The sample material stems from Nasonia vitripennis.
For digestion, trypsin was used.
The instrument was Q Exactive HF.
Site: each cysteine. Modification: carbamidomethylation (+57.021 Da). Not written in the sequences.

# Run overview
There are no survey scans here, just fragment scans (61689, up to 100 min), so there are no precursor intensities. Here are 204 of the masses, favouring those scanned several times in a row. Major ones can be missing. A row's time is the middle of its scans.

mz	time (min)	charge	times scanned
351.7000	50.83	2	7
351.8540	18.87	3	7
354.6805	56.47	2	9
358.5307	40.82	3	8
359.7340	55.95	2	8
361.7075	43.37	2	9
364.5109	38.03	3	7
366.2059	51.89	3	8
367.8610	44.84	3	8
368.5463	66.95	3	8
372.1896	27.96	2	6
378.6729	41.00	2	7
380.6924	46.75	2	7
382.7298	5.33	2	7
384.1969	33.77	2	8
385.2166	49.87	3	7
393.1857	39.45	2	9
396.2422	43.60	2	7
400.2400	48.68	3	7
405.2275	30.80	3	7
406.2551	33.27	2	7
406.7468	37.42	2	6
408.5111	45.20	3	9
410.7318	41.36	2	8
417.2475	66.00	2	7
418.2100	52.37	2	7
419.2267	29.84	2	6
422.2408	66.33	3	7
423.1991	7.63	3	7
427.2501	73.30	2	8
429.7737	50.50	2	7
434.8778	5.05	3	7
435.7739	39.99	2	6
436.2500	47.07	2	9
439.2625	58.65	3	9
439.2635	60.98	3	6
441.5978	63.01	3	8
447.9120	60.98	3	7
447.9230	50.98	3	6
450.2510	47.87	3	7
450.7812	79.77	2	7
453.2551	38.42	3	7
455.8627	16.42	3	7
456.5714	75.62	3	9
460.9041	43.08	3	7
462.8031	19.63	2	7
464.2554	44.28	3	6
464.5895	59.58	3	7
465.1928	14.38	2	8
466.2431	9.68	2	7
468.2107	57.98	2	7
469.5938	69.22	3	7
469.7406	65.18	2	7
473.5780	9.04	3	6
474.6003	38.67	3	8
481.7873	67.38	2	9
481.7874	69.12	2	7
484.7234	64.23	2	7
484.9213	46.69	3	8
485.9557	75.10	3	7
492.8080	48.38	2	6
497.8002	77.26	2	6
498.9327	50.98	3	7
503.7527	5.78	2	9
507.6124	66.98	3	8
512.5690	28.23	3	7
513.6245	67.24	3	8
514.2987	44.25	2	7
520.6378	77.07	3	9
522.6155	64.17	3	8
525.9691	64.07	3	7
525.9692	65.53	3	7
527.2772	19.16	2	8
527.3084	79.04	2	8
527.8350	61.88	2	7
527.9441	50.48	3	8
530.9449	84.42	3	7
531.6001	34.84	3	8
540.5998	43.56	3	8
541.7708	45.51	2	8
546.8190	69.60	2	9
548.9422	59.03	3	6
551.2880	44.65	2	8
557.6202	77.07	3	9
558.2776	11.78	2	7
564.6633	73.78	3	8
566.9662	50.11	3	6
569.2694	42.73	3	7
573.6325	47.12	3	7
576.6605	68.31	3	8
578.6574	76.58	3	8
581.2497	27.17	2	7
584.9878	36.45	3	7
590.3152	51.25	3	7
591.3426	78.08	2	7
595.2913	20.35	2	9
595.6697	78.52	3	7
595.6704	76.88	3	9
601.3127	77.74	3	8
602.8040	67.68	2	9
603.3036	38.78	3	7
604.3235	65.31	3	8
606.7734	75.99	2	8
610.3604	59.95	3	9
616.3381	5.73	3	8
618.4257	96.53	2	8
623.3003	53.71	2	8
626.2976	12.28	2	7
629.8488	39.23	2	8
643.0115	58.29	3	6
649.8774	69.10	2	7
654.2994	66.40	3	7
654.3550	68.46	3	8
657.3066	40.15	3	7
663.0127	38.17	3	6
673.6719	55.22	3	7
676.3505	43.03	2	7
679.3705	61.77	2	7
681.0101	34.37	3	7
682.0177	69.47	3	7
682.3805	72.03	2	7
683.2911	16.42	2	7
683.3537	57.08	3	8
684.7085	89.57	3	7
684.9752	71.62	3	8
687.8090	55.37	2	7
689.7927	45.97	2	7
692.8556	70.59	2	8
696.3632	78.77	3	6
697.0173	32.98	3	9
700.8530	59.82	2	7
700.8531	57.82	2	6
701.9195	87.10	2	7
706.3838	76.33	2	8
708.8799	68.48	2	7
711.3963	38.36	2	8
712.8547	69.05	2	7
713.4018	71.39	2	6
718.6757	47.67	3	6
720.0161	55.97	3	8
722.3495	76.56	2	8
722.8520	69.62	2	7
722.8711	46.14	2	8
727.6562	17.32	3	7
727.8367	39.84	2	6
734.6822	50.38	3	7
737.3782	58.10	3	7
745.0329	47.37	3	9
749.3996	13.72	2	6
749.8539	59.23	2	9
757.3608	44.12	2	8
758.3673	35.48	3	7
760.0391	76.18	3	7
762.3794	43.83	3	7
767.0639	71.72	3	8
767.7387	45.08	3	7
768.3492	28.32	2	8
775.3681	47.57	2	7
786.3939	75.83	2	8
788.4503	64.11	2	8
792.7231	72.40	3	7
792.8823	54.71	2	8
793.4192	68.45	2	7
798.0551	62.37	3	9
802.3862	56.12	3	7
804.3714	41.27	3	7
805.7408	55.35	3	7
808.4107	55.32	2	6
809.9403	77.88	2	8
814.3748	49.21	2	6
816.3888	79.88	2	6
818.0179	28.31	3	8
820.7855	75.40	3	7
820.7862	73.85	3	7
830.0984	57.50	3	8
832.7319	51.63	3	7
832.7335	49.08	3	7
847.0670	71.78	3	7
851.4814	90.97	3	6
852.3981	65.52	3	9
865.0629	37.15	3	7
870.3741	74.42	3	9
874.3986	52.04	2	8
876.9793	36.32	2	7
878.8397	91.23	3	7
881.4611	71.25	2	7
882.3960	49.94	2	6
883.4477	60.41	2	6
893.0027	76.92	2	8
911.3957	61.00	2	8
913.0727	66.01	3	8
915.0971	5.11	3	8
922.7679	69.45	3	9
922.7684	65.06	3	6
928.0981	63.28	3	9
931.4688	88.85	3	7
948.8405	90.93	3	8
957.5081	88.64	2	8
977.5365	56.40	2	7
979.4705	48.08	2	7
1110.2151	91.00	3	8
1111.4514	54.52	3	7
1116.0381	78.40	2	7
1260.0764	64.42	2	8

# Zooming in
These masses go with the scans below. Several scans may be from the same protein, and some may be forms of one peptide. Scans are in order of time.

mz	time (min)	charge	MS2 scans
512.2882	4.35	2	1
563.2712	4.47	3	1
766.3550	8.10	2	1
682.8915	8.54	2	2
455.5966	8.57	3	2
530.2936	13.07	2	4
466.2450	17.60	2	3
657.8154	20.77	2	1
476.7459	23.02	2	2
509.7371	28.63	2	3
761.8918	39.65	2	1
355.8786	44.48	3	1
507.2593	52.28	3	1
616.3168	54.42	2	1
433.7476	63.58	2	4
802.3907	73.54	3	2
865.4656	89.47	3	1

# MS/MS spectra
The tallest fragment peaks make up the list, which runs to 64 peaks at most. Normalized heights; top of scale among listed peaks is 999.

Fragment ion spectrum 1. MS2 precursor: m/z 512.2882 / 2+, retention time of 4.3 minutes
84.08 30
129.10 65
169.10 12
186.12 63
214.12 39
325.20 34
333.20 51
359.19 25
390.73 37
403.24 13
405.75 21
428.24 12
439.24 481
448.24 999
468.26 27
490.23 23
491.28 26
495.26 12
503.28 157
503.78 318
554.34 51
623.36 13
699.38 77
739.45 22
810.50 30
Proposed sequence: APRPSRPDK [confident, 99%]
Source protein: Ribosomal protein L15 (100115408, A0A7M7R3L3)
Peak assignments:
* 84.08 = imm(K-NH3)
* 129.10 = y1-H2O
* 169.10 = b2
* 325.20 = b3
* 333.20 = b6²⁺
* 359.19 = y3
* 428.24 = y7²⁺
* 439.24 = b8²⁺
* 468.26 = y8-NH3²⁺
* 491.28 = b5-H2O
* 503.28 = prec-H2O²⁺
* 503.78 = prec-NH3²⁺
* 699.38 = y6

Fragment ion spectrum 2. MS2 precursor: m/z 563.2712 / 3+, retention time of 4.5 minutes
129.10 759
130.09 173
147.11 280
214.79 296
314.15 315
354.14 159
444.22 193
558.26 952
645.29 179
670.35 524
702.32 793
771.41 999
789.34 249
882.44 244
Proposed sequence: RDTANSGSQTSEHVAK [confident, 99%]
Source protein: 15-hydroxyprostaglandin dehydrogenase [NAD(+)] (100122548, A0A7M7H9I1)
Peak assignments:
* 129.10 = y1-H2O
* 130.09 = y1-NH3
* 147.11 = y1
* 314.15 = b6-H2O²⁺
* 354.14 = internal SEH
* 444.22 = b4
* 558.26 = b5
* 645.29 = b6
* 670.35 = y6
* 702.32 = b7
* 771.41 = y7
* 789.34 = b8
* 882.44 = y8-NH3

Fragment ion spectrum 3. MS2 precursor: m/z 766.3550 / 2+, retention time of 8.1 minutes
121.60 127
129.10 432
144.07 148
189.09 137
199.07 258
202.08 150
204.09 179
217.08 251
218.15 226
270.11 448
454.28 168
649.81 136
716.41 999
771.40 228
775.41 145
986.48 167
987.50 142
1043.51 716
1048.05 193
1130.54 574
Proposed sequence: DTANSGSQTSEHVAK [confident, 99%]
Source protein: 15-hydroxyprostaglandin dehydrogenase [NAD(+)] (100122548, A0A7M7H9I1)
Peak assignments:
* 129.10 = y1-H2O
* 189.09 = a2
* 199.07 = b2-H2O
* 202.08 = internal NS
* 217.08 = b2
* 218.15 = y2
* 270.11 = b3-H2O
* 454.28 = y4
* 771.40 = y7
* 986.48 = y9
* 1043.51 = y10
* 1130.54 = y11

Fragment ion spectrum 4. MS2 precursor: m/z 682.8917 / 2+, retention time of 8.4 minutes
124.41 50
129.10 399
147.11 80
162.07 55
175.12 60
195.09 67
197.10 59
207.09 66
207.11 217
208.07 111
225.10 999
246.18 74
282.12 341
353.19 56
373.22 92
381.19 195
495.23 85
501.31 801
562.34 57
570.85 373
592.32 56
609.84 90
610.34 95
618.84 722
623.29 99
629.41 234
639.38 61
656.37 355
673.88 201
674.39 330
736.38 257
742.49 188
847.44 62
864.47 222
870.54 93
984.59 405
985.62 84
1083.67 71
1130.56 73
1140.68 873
Proposed sequence: SHGVNQLKPTRK [confident, 99%]
Source protein: Ribosomal protein L15 (100115408, A0A7M7R3L3)
Peak assignments:
* 129.10 = y1-H2O
* 147.11 = y1
* 195.09 = internal HG
* 197.10 = a2
* 207.09 = b2-H2O
* 225.10 = b2
* 282.12 = b3
* 353.19 = a4
* 381.19 = b4
* 495.23 = b5
* 501.31 = y4
* 562.34 = y10-NH3²⁺
* 570.85 = y10²⁺
* 609.84 = b11²⁺
* 623.29 = b6
* 629.41 = y5
* 639.38 = y11²⁺
* 673.88 = prec-H2O²⁺
* 674.39 = prec-NH3²⁺
* 736.38 = b7
* 742.49 = y6
* 847.44 = b8-NH3
* 864.47 = b8
* 870.54 = y7
* 984.59 = y8
* 1083.67 = y9
* 1140.68 = y10

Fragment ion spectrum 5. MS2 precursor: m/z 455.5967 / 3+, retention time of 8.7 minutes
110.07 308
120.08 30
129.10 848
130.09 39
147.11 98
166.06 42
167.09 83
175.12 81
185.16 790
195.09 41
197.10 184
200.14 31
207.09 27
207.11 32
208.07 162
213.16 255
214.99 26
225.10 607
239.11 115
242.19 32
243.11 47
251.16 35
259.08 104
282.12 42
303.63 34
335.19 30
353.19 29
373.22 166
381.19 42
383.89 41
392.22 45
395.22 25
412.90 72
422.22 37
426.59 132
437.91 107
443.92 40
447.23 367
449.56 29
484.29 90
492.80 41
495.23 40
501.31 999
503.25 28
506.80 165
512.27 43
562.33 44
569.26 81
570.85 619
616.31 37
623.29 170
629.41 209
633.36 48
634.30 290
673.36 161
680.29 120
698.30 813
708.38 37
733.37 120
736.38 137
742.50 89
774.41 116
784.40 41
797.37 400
The same neutral mass as scan 4, at another charge and at about the same time. Recurring here: scan 4's b5, b6, b7, y1, y4, y5, y6 and y10²⁺.
Proposed sequence: SHGVNQLKPTRK [confident, 99%]
Source protein: Ribosomal protein L15 (100115408, A0A7M7R3L3)
Peak assignments:
* 110.07 = imm(H)
* 129.10 = y1-H2O
* 130.09 = y1-NH3
* 147.11 = y1
* 197.10 = a2
* 207.09 = b2-H2O
* 225.10 = b2
* 239.11 = b5-H2O²⁺
* 251.16 = y4²⁺
* 282.12 = b3
* 303.63 = b6-NH3²⁺
* 381.19 = b4
* 426.59 = y11³⁺
* 484.29 = y4-NH3
* 492.80 = y8²⁺
* 495.23 = b5
* 501.31 = y4
* 562.33 = y10-NH3²⁺
* 570.85 = y10²⁺
* 623.29 = b6
* 629.41 = y5
* 708.38 = a7
* 736.38 = b7
* 742.50 = y6

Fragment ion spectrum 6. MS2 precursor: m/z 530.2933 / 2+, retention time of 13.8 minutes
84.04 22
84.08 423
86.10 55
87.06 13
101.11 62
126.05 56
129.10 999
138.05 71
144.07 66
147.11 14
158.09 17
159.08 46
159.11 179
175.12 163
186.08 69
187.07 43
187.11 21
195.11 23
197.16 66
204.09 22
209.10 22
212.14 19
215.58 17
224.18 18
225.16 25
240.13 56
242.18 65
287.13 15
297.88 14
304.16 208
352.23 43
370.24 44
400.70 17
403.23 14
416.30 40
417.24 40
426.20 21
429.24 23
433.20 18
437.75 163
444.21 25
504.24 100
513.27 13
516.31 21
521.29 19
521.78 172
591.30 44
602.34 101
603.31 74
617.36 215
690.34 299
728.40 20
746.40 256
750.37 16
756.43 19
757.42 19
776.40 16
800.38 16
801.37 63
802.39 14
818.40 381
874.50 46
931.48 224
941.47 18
Proposed sequence: KLQSVAEER [confident, 99%]
Source protein: Ribosomal protein L15 (100115408, A0A7M7R3L3)
Peak assignments:
* 84.04 = imm(E-H2O)
* 84.08 = imm(K-NH3)
* 86.10 = imm(L/I)
* 101.11 = a1
* 158.09 = y1-NH3
* 175.12 = y1
* 224.18 = b2-H2O
* 225.16 = b2-NH3
* 242.18 = b2
* 287.13 = y2-NH3
* 304.16 = y2
* 352.23 = b3-H2O
* 370.24 = b3
* 400.70 = y7-H2O²⁺
* 433.20 = y3
* 504.24 = y4
* 521.29 = prec-H2O²⁺
* 521.78 = prec-NH3²⁺
* 603.31 = y5
* 690.34 = y6
* 756.43 = b7
* 801.37 = y7-NH3
* 818.40 = y7
* 931.48 = y8

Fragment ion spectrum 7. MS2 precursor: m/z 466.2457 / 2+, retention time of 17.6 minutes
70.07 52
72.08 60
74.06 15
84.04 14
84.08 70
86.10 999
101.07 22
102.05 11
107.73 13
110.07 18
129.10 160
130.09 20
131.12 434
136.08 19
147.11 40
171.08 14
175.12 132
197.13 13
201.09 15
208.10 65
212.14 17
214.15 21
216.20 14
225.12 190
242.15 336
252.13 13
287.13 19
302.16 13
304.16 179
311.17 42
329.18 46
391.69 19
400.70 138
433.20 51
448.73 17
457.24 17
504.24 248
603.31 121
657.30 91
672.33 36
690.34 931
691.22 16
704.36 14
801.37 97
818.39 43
Compared with scan 6, this peptide measures about 128.10 Da lighter. The peaks in common include that scan's y1, y2, y3, y4, y5, y6 and y7. Moved by the same mass: scan 6's b3 to 242.15 (b2 here).
Proposed sequence: LQSVAEER [confident, 99%]
Source protein: Ribosomal protein L15 (100115408, A0A7M7R3L3)
Peak assignments:
* 72.08 = imm(V)
* 84.04 = imm(E-H2O)
* 86.10 = imm(L/I)
* 101.07 = imm(Q)
* 102.05 = imm(E)
* 175.12 = y1
* 201.09 = internal AE
* 214.15 = a2
* 225.12 = b2-NH3
* 242.15 = b2
* 287.13 = y2-NH3
* 302.16 = y5²⁺
* 304.16 = y2
* 311.17 = b3-H2O
* 329.18 = b3
* 400.70 = y7-H2O²⁺
* 433.20 = y3
* 457.24 = prec-H2O²⁺
* 504.24 = y4
* 603.31 = y5
* 672.33 = y6-H2O
* 690.34 = y6
* 801.37 = y7-NH3
* 818.39 = y7

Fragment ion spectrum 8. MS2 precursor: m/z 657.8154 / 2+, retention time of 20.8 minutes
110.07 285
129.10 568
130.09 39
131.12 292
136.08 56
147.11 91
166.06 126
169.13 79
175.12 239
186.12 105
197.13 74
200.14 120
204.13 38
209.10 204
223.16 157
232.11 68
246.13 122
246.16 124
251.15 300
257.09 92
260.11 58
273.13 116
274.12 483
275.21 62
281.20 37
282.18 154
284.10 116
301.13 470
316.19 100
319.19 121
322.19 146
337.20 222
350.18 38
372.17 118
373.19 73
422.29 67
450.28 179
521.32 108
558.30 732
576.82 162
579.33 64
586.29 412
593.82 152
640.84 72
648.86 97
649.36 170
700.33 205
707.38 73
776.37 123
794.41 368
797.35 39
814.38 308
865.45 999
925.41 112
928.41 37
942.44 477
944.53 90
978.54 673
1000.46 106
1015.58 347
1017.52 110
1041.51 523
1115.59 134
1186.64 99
Proposed sequence: LCVQNNPNEAR [confident, 99%]
Source protein: RRM domain-containing protein (100117740, A0A7M7M1J7)
Peak assignments:
* 175.12 = y1
* 246.13 = a2
* 246.16 = y2
* 274.12 = b2
* 373.19 = b3
* 586.29 = y5
* 700.33 = y6
* 797.35 = y7-NH3
* 814.38 = y7
* 925.41 = y8-NH3
* 942.44 = y8
* 1041.51 = y9
Probable co-eluting peptide: KAHLASQYLQR (2+), giving b2 200.14, b3 337.20, b4 450.28, b5 521.32, y4 579.33, y5 707.38, y6 794.41, y7 865.45, y8 978.54, y9 1115.59

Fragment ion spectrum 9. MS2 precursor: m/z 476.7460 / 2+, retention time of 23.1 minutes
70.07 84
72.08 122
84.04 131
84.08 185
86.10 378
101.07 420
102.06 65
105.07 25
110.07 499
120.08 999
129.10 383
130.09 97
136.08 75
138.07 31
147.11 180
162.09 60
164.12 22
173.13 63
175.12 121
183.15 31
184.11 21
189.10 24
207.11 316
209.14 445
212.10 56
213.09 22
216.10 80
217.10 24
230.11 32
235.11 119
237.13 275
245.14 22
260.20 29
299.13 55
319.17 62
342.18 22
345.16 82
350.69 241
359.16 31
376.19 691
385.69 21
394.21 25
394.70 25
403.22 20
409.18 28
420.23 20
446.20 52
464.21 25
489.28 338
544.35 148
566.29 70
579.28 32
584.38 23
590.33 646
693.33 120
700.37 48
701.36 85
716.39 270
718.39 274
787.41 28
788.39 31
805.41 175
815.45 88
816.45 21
Proposed sequence: FSQTIGGSR [confident, 99%]
Source protein: Ribosomal protein L15 (100115408, A0A7M7R3L3)
Peak assignments:
* 84.04 = imm(Q-NH3)
* 86.10 = imm(L/I)
* 101.07 = imm(Q)
* 120.08 = imm(F)
* 175.12 = y1
* 207.11 = a2
* 212.10 = internal QT-H2O
* 216.10 = internal SQ
* 217.10 = b2-H2O
* 230.11 = internal QT
* 235.11 = b2
* 245.14 = y5²⁺
* 319.17 = y3
* 345.16 = b3-H2O
* 350.69 = y7-H2O²⁺
* 359.16 = y4-NH3
* 376.19 = y4
* 394.21 = y8-H2O²⁺
* 394.70 = y8-NH3²⁺
* 446.20 = b4-H2O
* 464.21 = b4
* 489.28 = y5
* 590.33 = y6
* 700.37 = y7-H2O
* 701.36 = y7-NH3
* 718.39 = y7
* 787.41 = y8-H2O
* 788.39 = y8-NH3
* 805.41 = y8
Probable co-eluting peptide: HVGDLGNIK (2+), giving y1 147.11, b2 237.13, y2 260.20, b4 409.18, y5 544.35, b6 579.28, b7 693.33, y7 716.39

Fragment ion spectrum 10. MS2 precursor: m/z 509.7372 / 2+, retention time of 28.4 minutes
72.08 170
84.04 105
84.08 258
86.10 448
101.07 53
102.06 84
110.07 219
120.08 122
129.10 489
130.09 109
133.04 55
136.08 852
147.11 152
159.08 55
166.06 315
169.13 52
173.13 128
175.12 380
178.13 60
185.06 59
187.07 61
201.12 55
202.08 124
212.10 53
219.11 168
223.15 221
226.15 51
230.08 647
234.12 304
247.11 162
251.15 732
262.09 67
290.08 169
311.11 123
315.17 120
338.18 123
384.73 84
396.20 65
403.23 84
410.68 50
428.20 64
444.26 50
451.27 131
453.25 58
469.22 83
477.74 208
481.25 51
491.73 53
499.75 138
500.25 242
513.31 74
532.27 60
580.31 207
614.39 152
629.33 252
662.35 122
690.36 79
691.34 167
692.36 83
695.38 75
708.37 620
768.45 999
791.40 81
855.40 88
Proposed sequence: YM(+15.99)QELYR [confident, 99%]
Source protein: Ribosomal protein L15 (100115408, A0A7M7R3L3)
Peak assignments:
* 84.04 = imm(E-H2O)
* 86.10 = imm(L/I)
* 101.07 = imm(Q)
* 102.06 = imm(E)
* 136.08 = imm(Y)
* 175.12 = y1
* 247.11 = b2-CH4SO
* 311.11 = b2
* 338.18 = y2
* 396.20 = y6-CH4SO²⁺
* 428.20 = y6²⁺
* 451.27 = y3
* 477.74 = prec-CH4SO²⁺
* 580.31 = y4
* 690.36 = y5-H2O
* 691.34 = y5-NH3
* 708.37 = y5
* 791.40 = y6-CH4SO
* 855.40 = y6

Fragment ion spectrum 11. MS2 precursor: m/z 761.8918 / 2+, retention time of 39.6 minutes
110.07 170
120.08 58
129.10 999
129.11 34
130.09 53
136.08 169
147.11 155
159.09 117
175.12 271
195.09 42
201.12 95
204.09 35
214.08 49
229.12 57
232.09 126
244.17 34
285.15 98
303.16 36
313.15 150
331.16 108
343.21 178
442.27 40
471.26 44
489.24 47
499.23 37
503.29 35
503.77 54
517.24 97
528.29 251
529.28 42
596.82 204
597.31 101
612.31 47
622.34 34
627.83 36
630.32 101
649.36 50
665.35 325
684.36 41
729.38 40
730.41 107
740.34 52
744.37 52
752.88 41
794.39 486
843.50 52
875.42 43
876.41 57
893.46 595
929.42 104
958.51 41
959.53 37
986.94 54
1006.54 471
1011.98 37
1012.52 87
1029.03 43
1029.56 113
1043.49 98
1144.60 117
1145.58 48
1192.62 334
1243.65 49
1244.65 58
Proposed sequence: SGSVWLVEHGQPAR [confident, 99%]
Source protein: 15-hydroxyprostaglandin dehydrogenase [NAD(+)] (100122548, A0A7M7H9I1)
Peak assignments:
* 110.07 = imm(H)
* 129.11 = imm(R)
* 159.09 = imm(W)
* 175.12 = y1
* 195.09 = internal HG
* 201.12 = internal VE-CO
* 214.08 = b3-H2O
* 229.12 = internal VE
* 232.09 = b3
* 303.16 = a4
* 313.15 = b4-H2O
* 331.16 = b4
* 343.21 = y3
* 489.24 = b9-H2O²⁺
* 499.23 = b5-H2O
* 503.77 = y9²⁺
* 517.24 = b5
* 528.29 = y5
* 596.82 = y10²⁺
* 612.31 = b6-H2O
* 630.32 = b6
* 665.35 = y6
* 752.88 = prec-H2O²⁺
* 794.39 = y7
* 893.46 = y8
* 1006.54 = y9
* 1192.62 = y10

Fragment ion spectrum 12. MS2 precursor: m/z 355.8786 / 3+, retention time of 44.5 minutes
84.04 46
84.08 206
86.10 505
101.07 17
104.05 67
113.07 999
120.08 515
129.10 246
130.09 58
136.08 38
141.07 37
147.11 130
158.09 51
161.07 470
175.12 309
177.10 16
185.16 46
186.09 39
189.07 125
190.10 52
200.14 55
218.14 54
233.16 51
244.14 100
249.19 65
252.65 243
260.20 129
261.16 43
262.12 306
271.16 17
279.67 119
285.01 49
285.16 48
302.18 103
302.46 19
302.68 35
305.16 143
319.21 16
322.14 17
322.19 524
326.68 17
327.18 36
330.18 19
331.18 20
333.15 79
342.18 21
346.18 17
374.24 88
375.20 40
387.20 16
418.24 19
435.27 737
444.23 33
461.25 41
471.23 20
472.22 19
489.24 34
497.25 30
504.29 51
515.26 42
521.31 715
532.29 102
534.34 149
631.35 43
Proposed sequence: AKQGFVIFR [confident, 99%]
Source protein: Ribosomal protein L15 (100115408, A0A7M7R3L3)
Peak assignments:
* 84.04 = imm(Q-NH3)
* 84.08 = imm(K-NH3)
* 86.10 = imm(L/I)
* 101.07 = imm(Q)
* 120.08 = imm(F)
* 158.09 = y1-NH3
* 175.12 = y1
* 200.14 = b2
* 218.14 = y3²⁺
* 305.16 = y2-NH3
* 322.19 = y2
* 333.15 = internal QGF
* 418.24 = y3-NH3
* 435.27 = y3
* 461.25 = internal KQGF
* 504.29 = a5
* 515.26 = b5-NH3
* 532.29 = b5
* 534.34 = y4
* 631.35 = b6

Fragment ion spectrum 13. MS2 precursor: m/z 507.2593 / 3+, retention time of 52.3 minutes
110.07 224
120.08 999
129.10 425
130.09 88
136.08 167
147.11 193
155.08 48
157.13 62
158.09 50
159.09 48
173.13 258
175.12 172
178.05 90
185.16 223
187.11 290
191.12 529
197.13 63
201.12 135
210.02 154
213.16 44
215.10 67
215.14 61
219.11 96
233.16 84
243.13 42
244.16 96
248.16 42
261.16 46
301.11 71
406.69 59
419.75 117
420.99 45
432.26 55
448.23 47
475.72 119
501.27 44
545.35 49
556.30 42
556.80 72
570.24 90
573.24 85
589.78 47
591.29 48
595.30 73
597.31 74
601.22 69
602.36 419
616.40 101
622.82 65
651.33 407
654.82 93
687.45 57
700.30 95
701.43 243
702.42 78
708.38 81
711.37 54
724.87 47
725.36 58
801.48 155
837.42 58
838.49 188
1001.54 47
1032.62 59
Proposed sequence: AFGDQYHVGLTGVR [confident, 99%]
Source protein: 15-hydroxyprostaglandin dehydrogenase [NAD(+)] (100122548, A0A7M7H9I1)
Peak assignments:
* 110.07 = imm(H)
* 120.08 = imm(F)
* 136.08 = imm(Y)
* 158.09 = y1-NH3
* 175.12 = y1
* 191.12 = a2
* 197.13 = internal LT-H2O
* 215.14 = internal LT
* 219.11 = b2
* 301.11 = internal GDQ
* 419.75 = y8²⁺
* 501.27 = y9²⁺
* 556.30 = y10-H2O²⁺
* 556.80 = y10-NH3²⁺
* 602.36 = y6
* 622.82 = y11²⁺
* 651.33 = y12²⁺
* 701.43 = y7
* 724.87 = y13²⁺
* 725.36 = y13²⁺ M+1
* 838.49 = y8
* 1001.54 = y9

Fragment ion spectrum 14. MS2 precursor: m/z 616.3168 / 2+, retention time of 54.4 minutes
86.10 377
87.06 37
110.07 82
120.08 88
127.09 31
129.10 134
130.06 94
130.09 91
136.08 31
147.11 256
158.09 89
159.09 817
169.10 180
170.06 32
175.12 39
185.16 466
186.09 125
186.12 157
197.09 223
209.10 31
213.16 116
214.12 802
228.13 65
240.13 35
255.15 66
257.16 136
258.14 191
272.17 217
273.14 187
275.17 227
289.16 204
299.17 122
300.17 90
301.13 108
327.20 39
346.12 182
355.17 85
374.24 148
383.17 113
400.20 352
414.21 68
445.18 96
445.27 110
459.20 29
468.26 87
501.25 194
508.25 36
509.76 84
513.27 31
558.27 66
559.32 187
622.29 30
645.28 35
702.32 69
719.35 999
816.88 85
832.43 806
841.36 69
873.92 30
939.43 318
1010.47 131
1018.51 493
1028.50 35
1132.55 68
Proposed sequence: VNWLCNAVQK [confident, 99%]
Source protein: Ribosomal protein L15 (100115408, A0A7M7R3L3)
Peak assignments:
* 86.10 = imm(L/I)
* 87.06 = imm(N)
* 129.10 = y1-H2O
* 130.09 = y1-NH3
* 147.11 = y1
* 158.09 = internal NA-CO
* 159.09 = imm(W)
* 186.09 = internal NA
* 186.12 = a2
* 197.09 = b2-NH3
* 214.12 = b2
* 228.13 = internal VQ
* 257.16 = y2-H2O
* 258.14 = y2-NH3
* 272.17 = internal WL-CO
* 273.14 = internal NW-CO
* 275.17 = y2
* 299.17 = internal AVQ
* 300.17 = internal WL
* 301.13 = internal NW
* 346.12 = internal CNA
* 374.24 = y3
* 383.17 = b3-NH3
* 400.20 = b3
* 414.21 = internal NWL
* 445.18 = internal CNAV
* 445.27 = y4
* 459.20 = internal LCNA
* 501.25 = y8-NH3²⁺
* 509.76 = y8²⁺
* 558.27 = y9-NH3²⁺
* 559.32 = y5
* 702.32 = y6-NH3
* 719.35 = y6
* 832.43 = y7
* 841.36 = b7-NH3
* 1018.51 = y8
* 1132.55 = y9

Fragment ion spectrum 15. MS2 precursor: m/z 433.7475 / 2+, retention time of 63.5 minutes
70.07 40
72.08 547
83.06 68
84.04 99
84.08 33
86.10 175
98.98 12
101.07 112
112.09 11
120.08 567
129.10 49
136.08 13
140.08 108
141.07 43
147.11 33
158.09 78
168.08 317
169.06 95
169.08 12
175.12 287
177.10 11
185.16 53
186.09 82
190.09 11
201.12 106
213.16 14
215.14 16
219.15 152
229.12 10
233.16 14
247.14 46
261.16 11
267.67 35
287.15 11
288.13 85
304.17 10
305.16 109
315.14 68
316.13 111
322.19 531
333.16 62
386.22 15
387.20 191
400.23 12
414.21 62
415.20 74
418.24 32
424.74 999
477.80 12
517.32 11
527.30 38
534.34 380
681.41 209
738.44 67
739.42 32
Against scan 12, this peptide measures about 199.13 Da lighter. The peaks in common include that scan's y1, y2 and y4. Moved by the same mass: scan 12's b5 to 333.16 (b3 here).
Proposed sequence: QGFVIFR [confident, 99%]
Source protein: Ribosomal protein L15 (100115408, A0A7M7R3L3)
Peak assignments:
* 72.08 = imm(V)
* 84.04 = imm(Q-NH3)
* 86.10 = imm(L/I)
* 101.07 = a1
* 112.09 = imm(R-NH3)
* 120.08 = imm(F)
* 158.09 = a2
* 168.08 = b2-H2O
* 169.06 = b2-NH3
* 175.12 = y1
* 185.16 = internal VI-CO
* 186.09 = b2
* 213.16 = internal VI
* 219.15 = internal FV-CO
* 233.16 = internal IF-CO
* 247.14 = internal FV
* 261.16 = internal IF
* 267.67 = y4²⁺
* 304.17 = internal GFV
* 305.16 = a3
* 315.14 = b3-H2O
* 316.13 = b3-NH3
* 322.19 = y2
* 333.16 = b3
* 414.21 = b4-H2O
* 415.20 = b4-NH3
* 418.24 = y3-NH3
* 424.74 = prec-H2O²⁺
* 527.30 = b5-H2O
* 534.34 = y4
* 681.41 = y5

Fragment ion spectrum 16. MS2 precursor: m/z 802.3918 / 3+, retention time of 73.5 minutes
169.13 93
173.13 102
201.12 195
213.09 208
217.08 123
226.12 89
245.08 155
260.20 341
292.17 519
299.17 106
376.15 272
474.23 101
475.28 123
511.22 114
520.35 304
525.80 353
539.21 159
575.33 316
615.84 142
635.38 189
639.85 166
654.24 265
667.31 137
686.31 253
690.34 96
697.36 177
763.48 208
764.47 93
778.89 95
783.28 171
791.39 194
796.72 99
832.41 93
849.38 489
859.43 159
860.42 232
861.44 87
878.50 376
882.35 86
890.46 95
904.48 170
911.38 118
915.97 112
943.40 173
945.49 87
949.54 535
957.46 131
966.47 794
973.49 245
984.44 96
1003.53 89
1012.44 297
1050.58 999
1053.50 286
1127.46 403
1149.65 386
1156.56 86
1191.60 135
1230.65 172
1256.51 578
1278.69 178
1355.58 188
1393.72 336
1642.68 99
Proposed sequence: VSICDINAEEGEKLYHTLASR [tentative, 60%]
Source protein: 15-hydroxyprostaglandin dehydrogenase [NAD(+)] (100122548, A0A7M7H9I1), if the peptide is right
Peak assignments:
* 796.72 = prec-NH3³⁺
* 859.43 = y15²⁺
* 915.97 = y16²⁺
* 973.49 = y17²⁺
* 984.44 = b9-H2O
* 1053.50 = y18²⁺

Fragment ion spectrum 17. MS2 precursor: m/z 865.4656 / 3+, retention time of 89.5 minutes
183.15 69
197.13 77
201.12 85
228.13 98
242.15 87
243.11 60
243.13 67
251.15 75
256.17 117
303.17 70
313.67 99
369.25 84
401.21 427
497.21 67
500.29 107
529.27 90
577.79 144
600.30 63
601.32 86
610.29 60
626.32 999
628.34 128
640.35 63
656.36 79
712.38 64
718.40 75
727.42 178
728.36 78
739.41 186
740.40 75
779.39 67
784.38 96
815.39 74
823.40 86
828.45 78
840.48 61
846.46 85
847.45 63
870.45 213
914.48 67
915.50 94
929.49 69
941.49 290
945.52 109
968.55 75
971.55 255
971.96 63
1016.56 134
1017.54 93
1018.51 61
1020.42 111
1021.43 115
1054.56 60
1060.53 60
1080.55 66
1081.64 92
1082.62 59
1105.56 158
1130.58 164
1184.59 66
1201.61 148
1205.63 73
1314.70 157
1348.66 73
Proposed sequence: AALIMQVLQLSDEQIAMLPPEQR [fairly confident, 90%]
Source protein: RRM domain-containing protein (100117740, A0A7M7M1J7)
Peak assignments:
* 256.17 = b3
* 303.17 = y2
* 313.67 = y5²⁺
* 369.25 = b4
* 500.29 = b5
* 529.27 = y4
* 626.32 = y5
* 628.34 = b6
* 727.42 = b7
* 739.41 = y6
* 870.45 = y7
* 941.49 = y8
* 968.55 = b9
* 1054.56 = y9
* 1081.64 = b10

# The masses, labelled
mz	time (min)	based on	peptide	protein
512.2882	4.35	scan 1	APRPSRPDK	Ribosomal protein L15 (A0A7M7R3L3)
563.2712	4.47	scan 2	RDTANSGSQTSEHVAK	15-hydroxyprostaglandin dehydrogenase [NAD(+)] (A0A7M7H9I1)
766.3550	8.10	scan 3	DTANSGSQTSEHVAK	15-hydroxyprostaglandin dehydrogenase [NAD(+)] (A0A7M7H9I1)
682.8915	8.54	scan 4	SHGVNQLKPTRK	Ribosomal protein L15 (A0A7M7R3L3)
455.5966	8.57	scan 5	SHGVNQLKPTRK	Ribosomal protein L15 (A0A7M7R3L3)
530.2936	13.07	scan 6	KLQSVAEER	Ribosomal protein L15 (A0A7M7R3L3)
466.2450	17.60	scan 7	LQSVAEER	Ribosomal protein L15 (A0A7M7R3L3)
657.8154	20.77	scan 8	LCVQNNPNEAR	RRM domain-containing protein (A0A7M7M1J7)
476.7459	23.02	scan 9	FSQTIGGSR	Ribosomal protein L15 (A0A7M7R3L3)
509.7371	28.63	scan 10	YM(+15.99)QELYR	Ribosomal protein L15 (A0A7M7R3L3)
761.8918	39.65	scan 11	SGSVWLVEHGQPAR	15-hydroxyprostaglandin dehydrogenase [NAD(+)] (A0A7M7H9I1)
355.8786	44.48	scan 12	AKQGFVIFR	Ribosomal protein L15 (A0A7M7R3L3)
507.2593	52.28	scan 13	AFGDQYHVGLTGVR	15-hydroxyprostaglandin dehydrogenase [NAD(+)] (A0A7M7H9I1)
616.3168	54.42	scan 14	VNWLCNAVQK	Ribosomal protein L15 (A0A7M7R3L3)
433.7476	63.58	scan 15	QGFVIFR	Ribosomal protein L15 (A0A7M7R3L3)
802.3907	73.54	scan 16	VSICDINAEEGEKLYHTLASR (uncertain)	15-hydroxyprostaglandin dehydrogenase [NAD(+)] (A0A7M7H9I1), if the peptide is right
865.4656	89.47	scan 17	AALIMQVLQLSDEQIAMLPPEQR	RRM domain-containing protein (A0A7M7M1J7)

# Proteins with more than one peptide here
- Scans 1, 4, 5, 6, 7, 9, 10, 12, 14 and 15: 9 peptides of Ribosomal protein L15 (100115408, A0A7M7R3L3). These scans cover residues 6-12, 39-47, 55-63, 86-105, 148-157 and 180-188 of its 204 residues.
- Scans 2, 3, 11 and 13: 4 peptides of 15-hydroxyprostaglandin dehydrogenase [NAD(+)] (100122548, A0A7M7H9I1). These scans cover residues 164-177, 209-224 and 235-248 of its 255 residues. Scan 16 may belong here too.
- Scans 8 and 17: 2 peptides of RRM domain-containing protein (100117740, A0A7M7M1J7). These scans cover residues 149-159 and 396-418 of its 434 residues.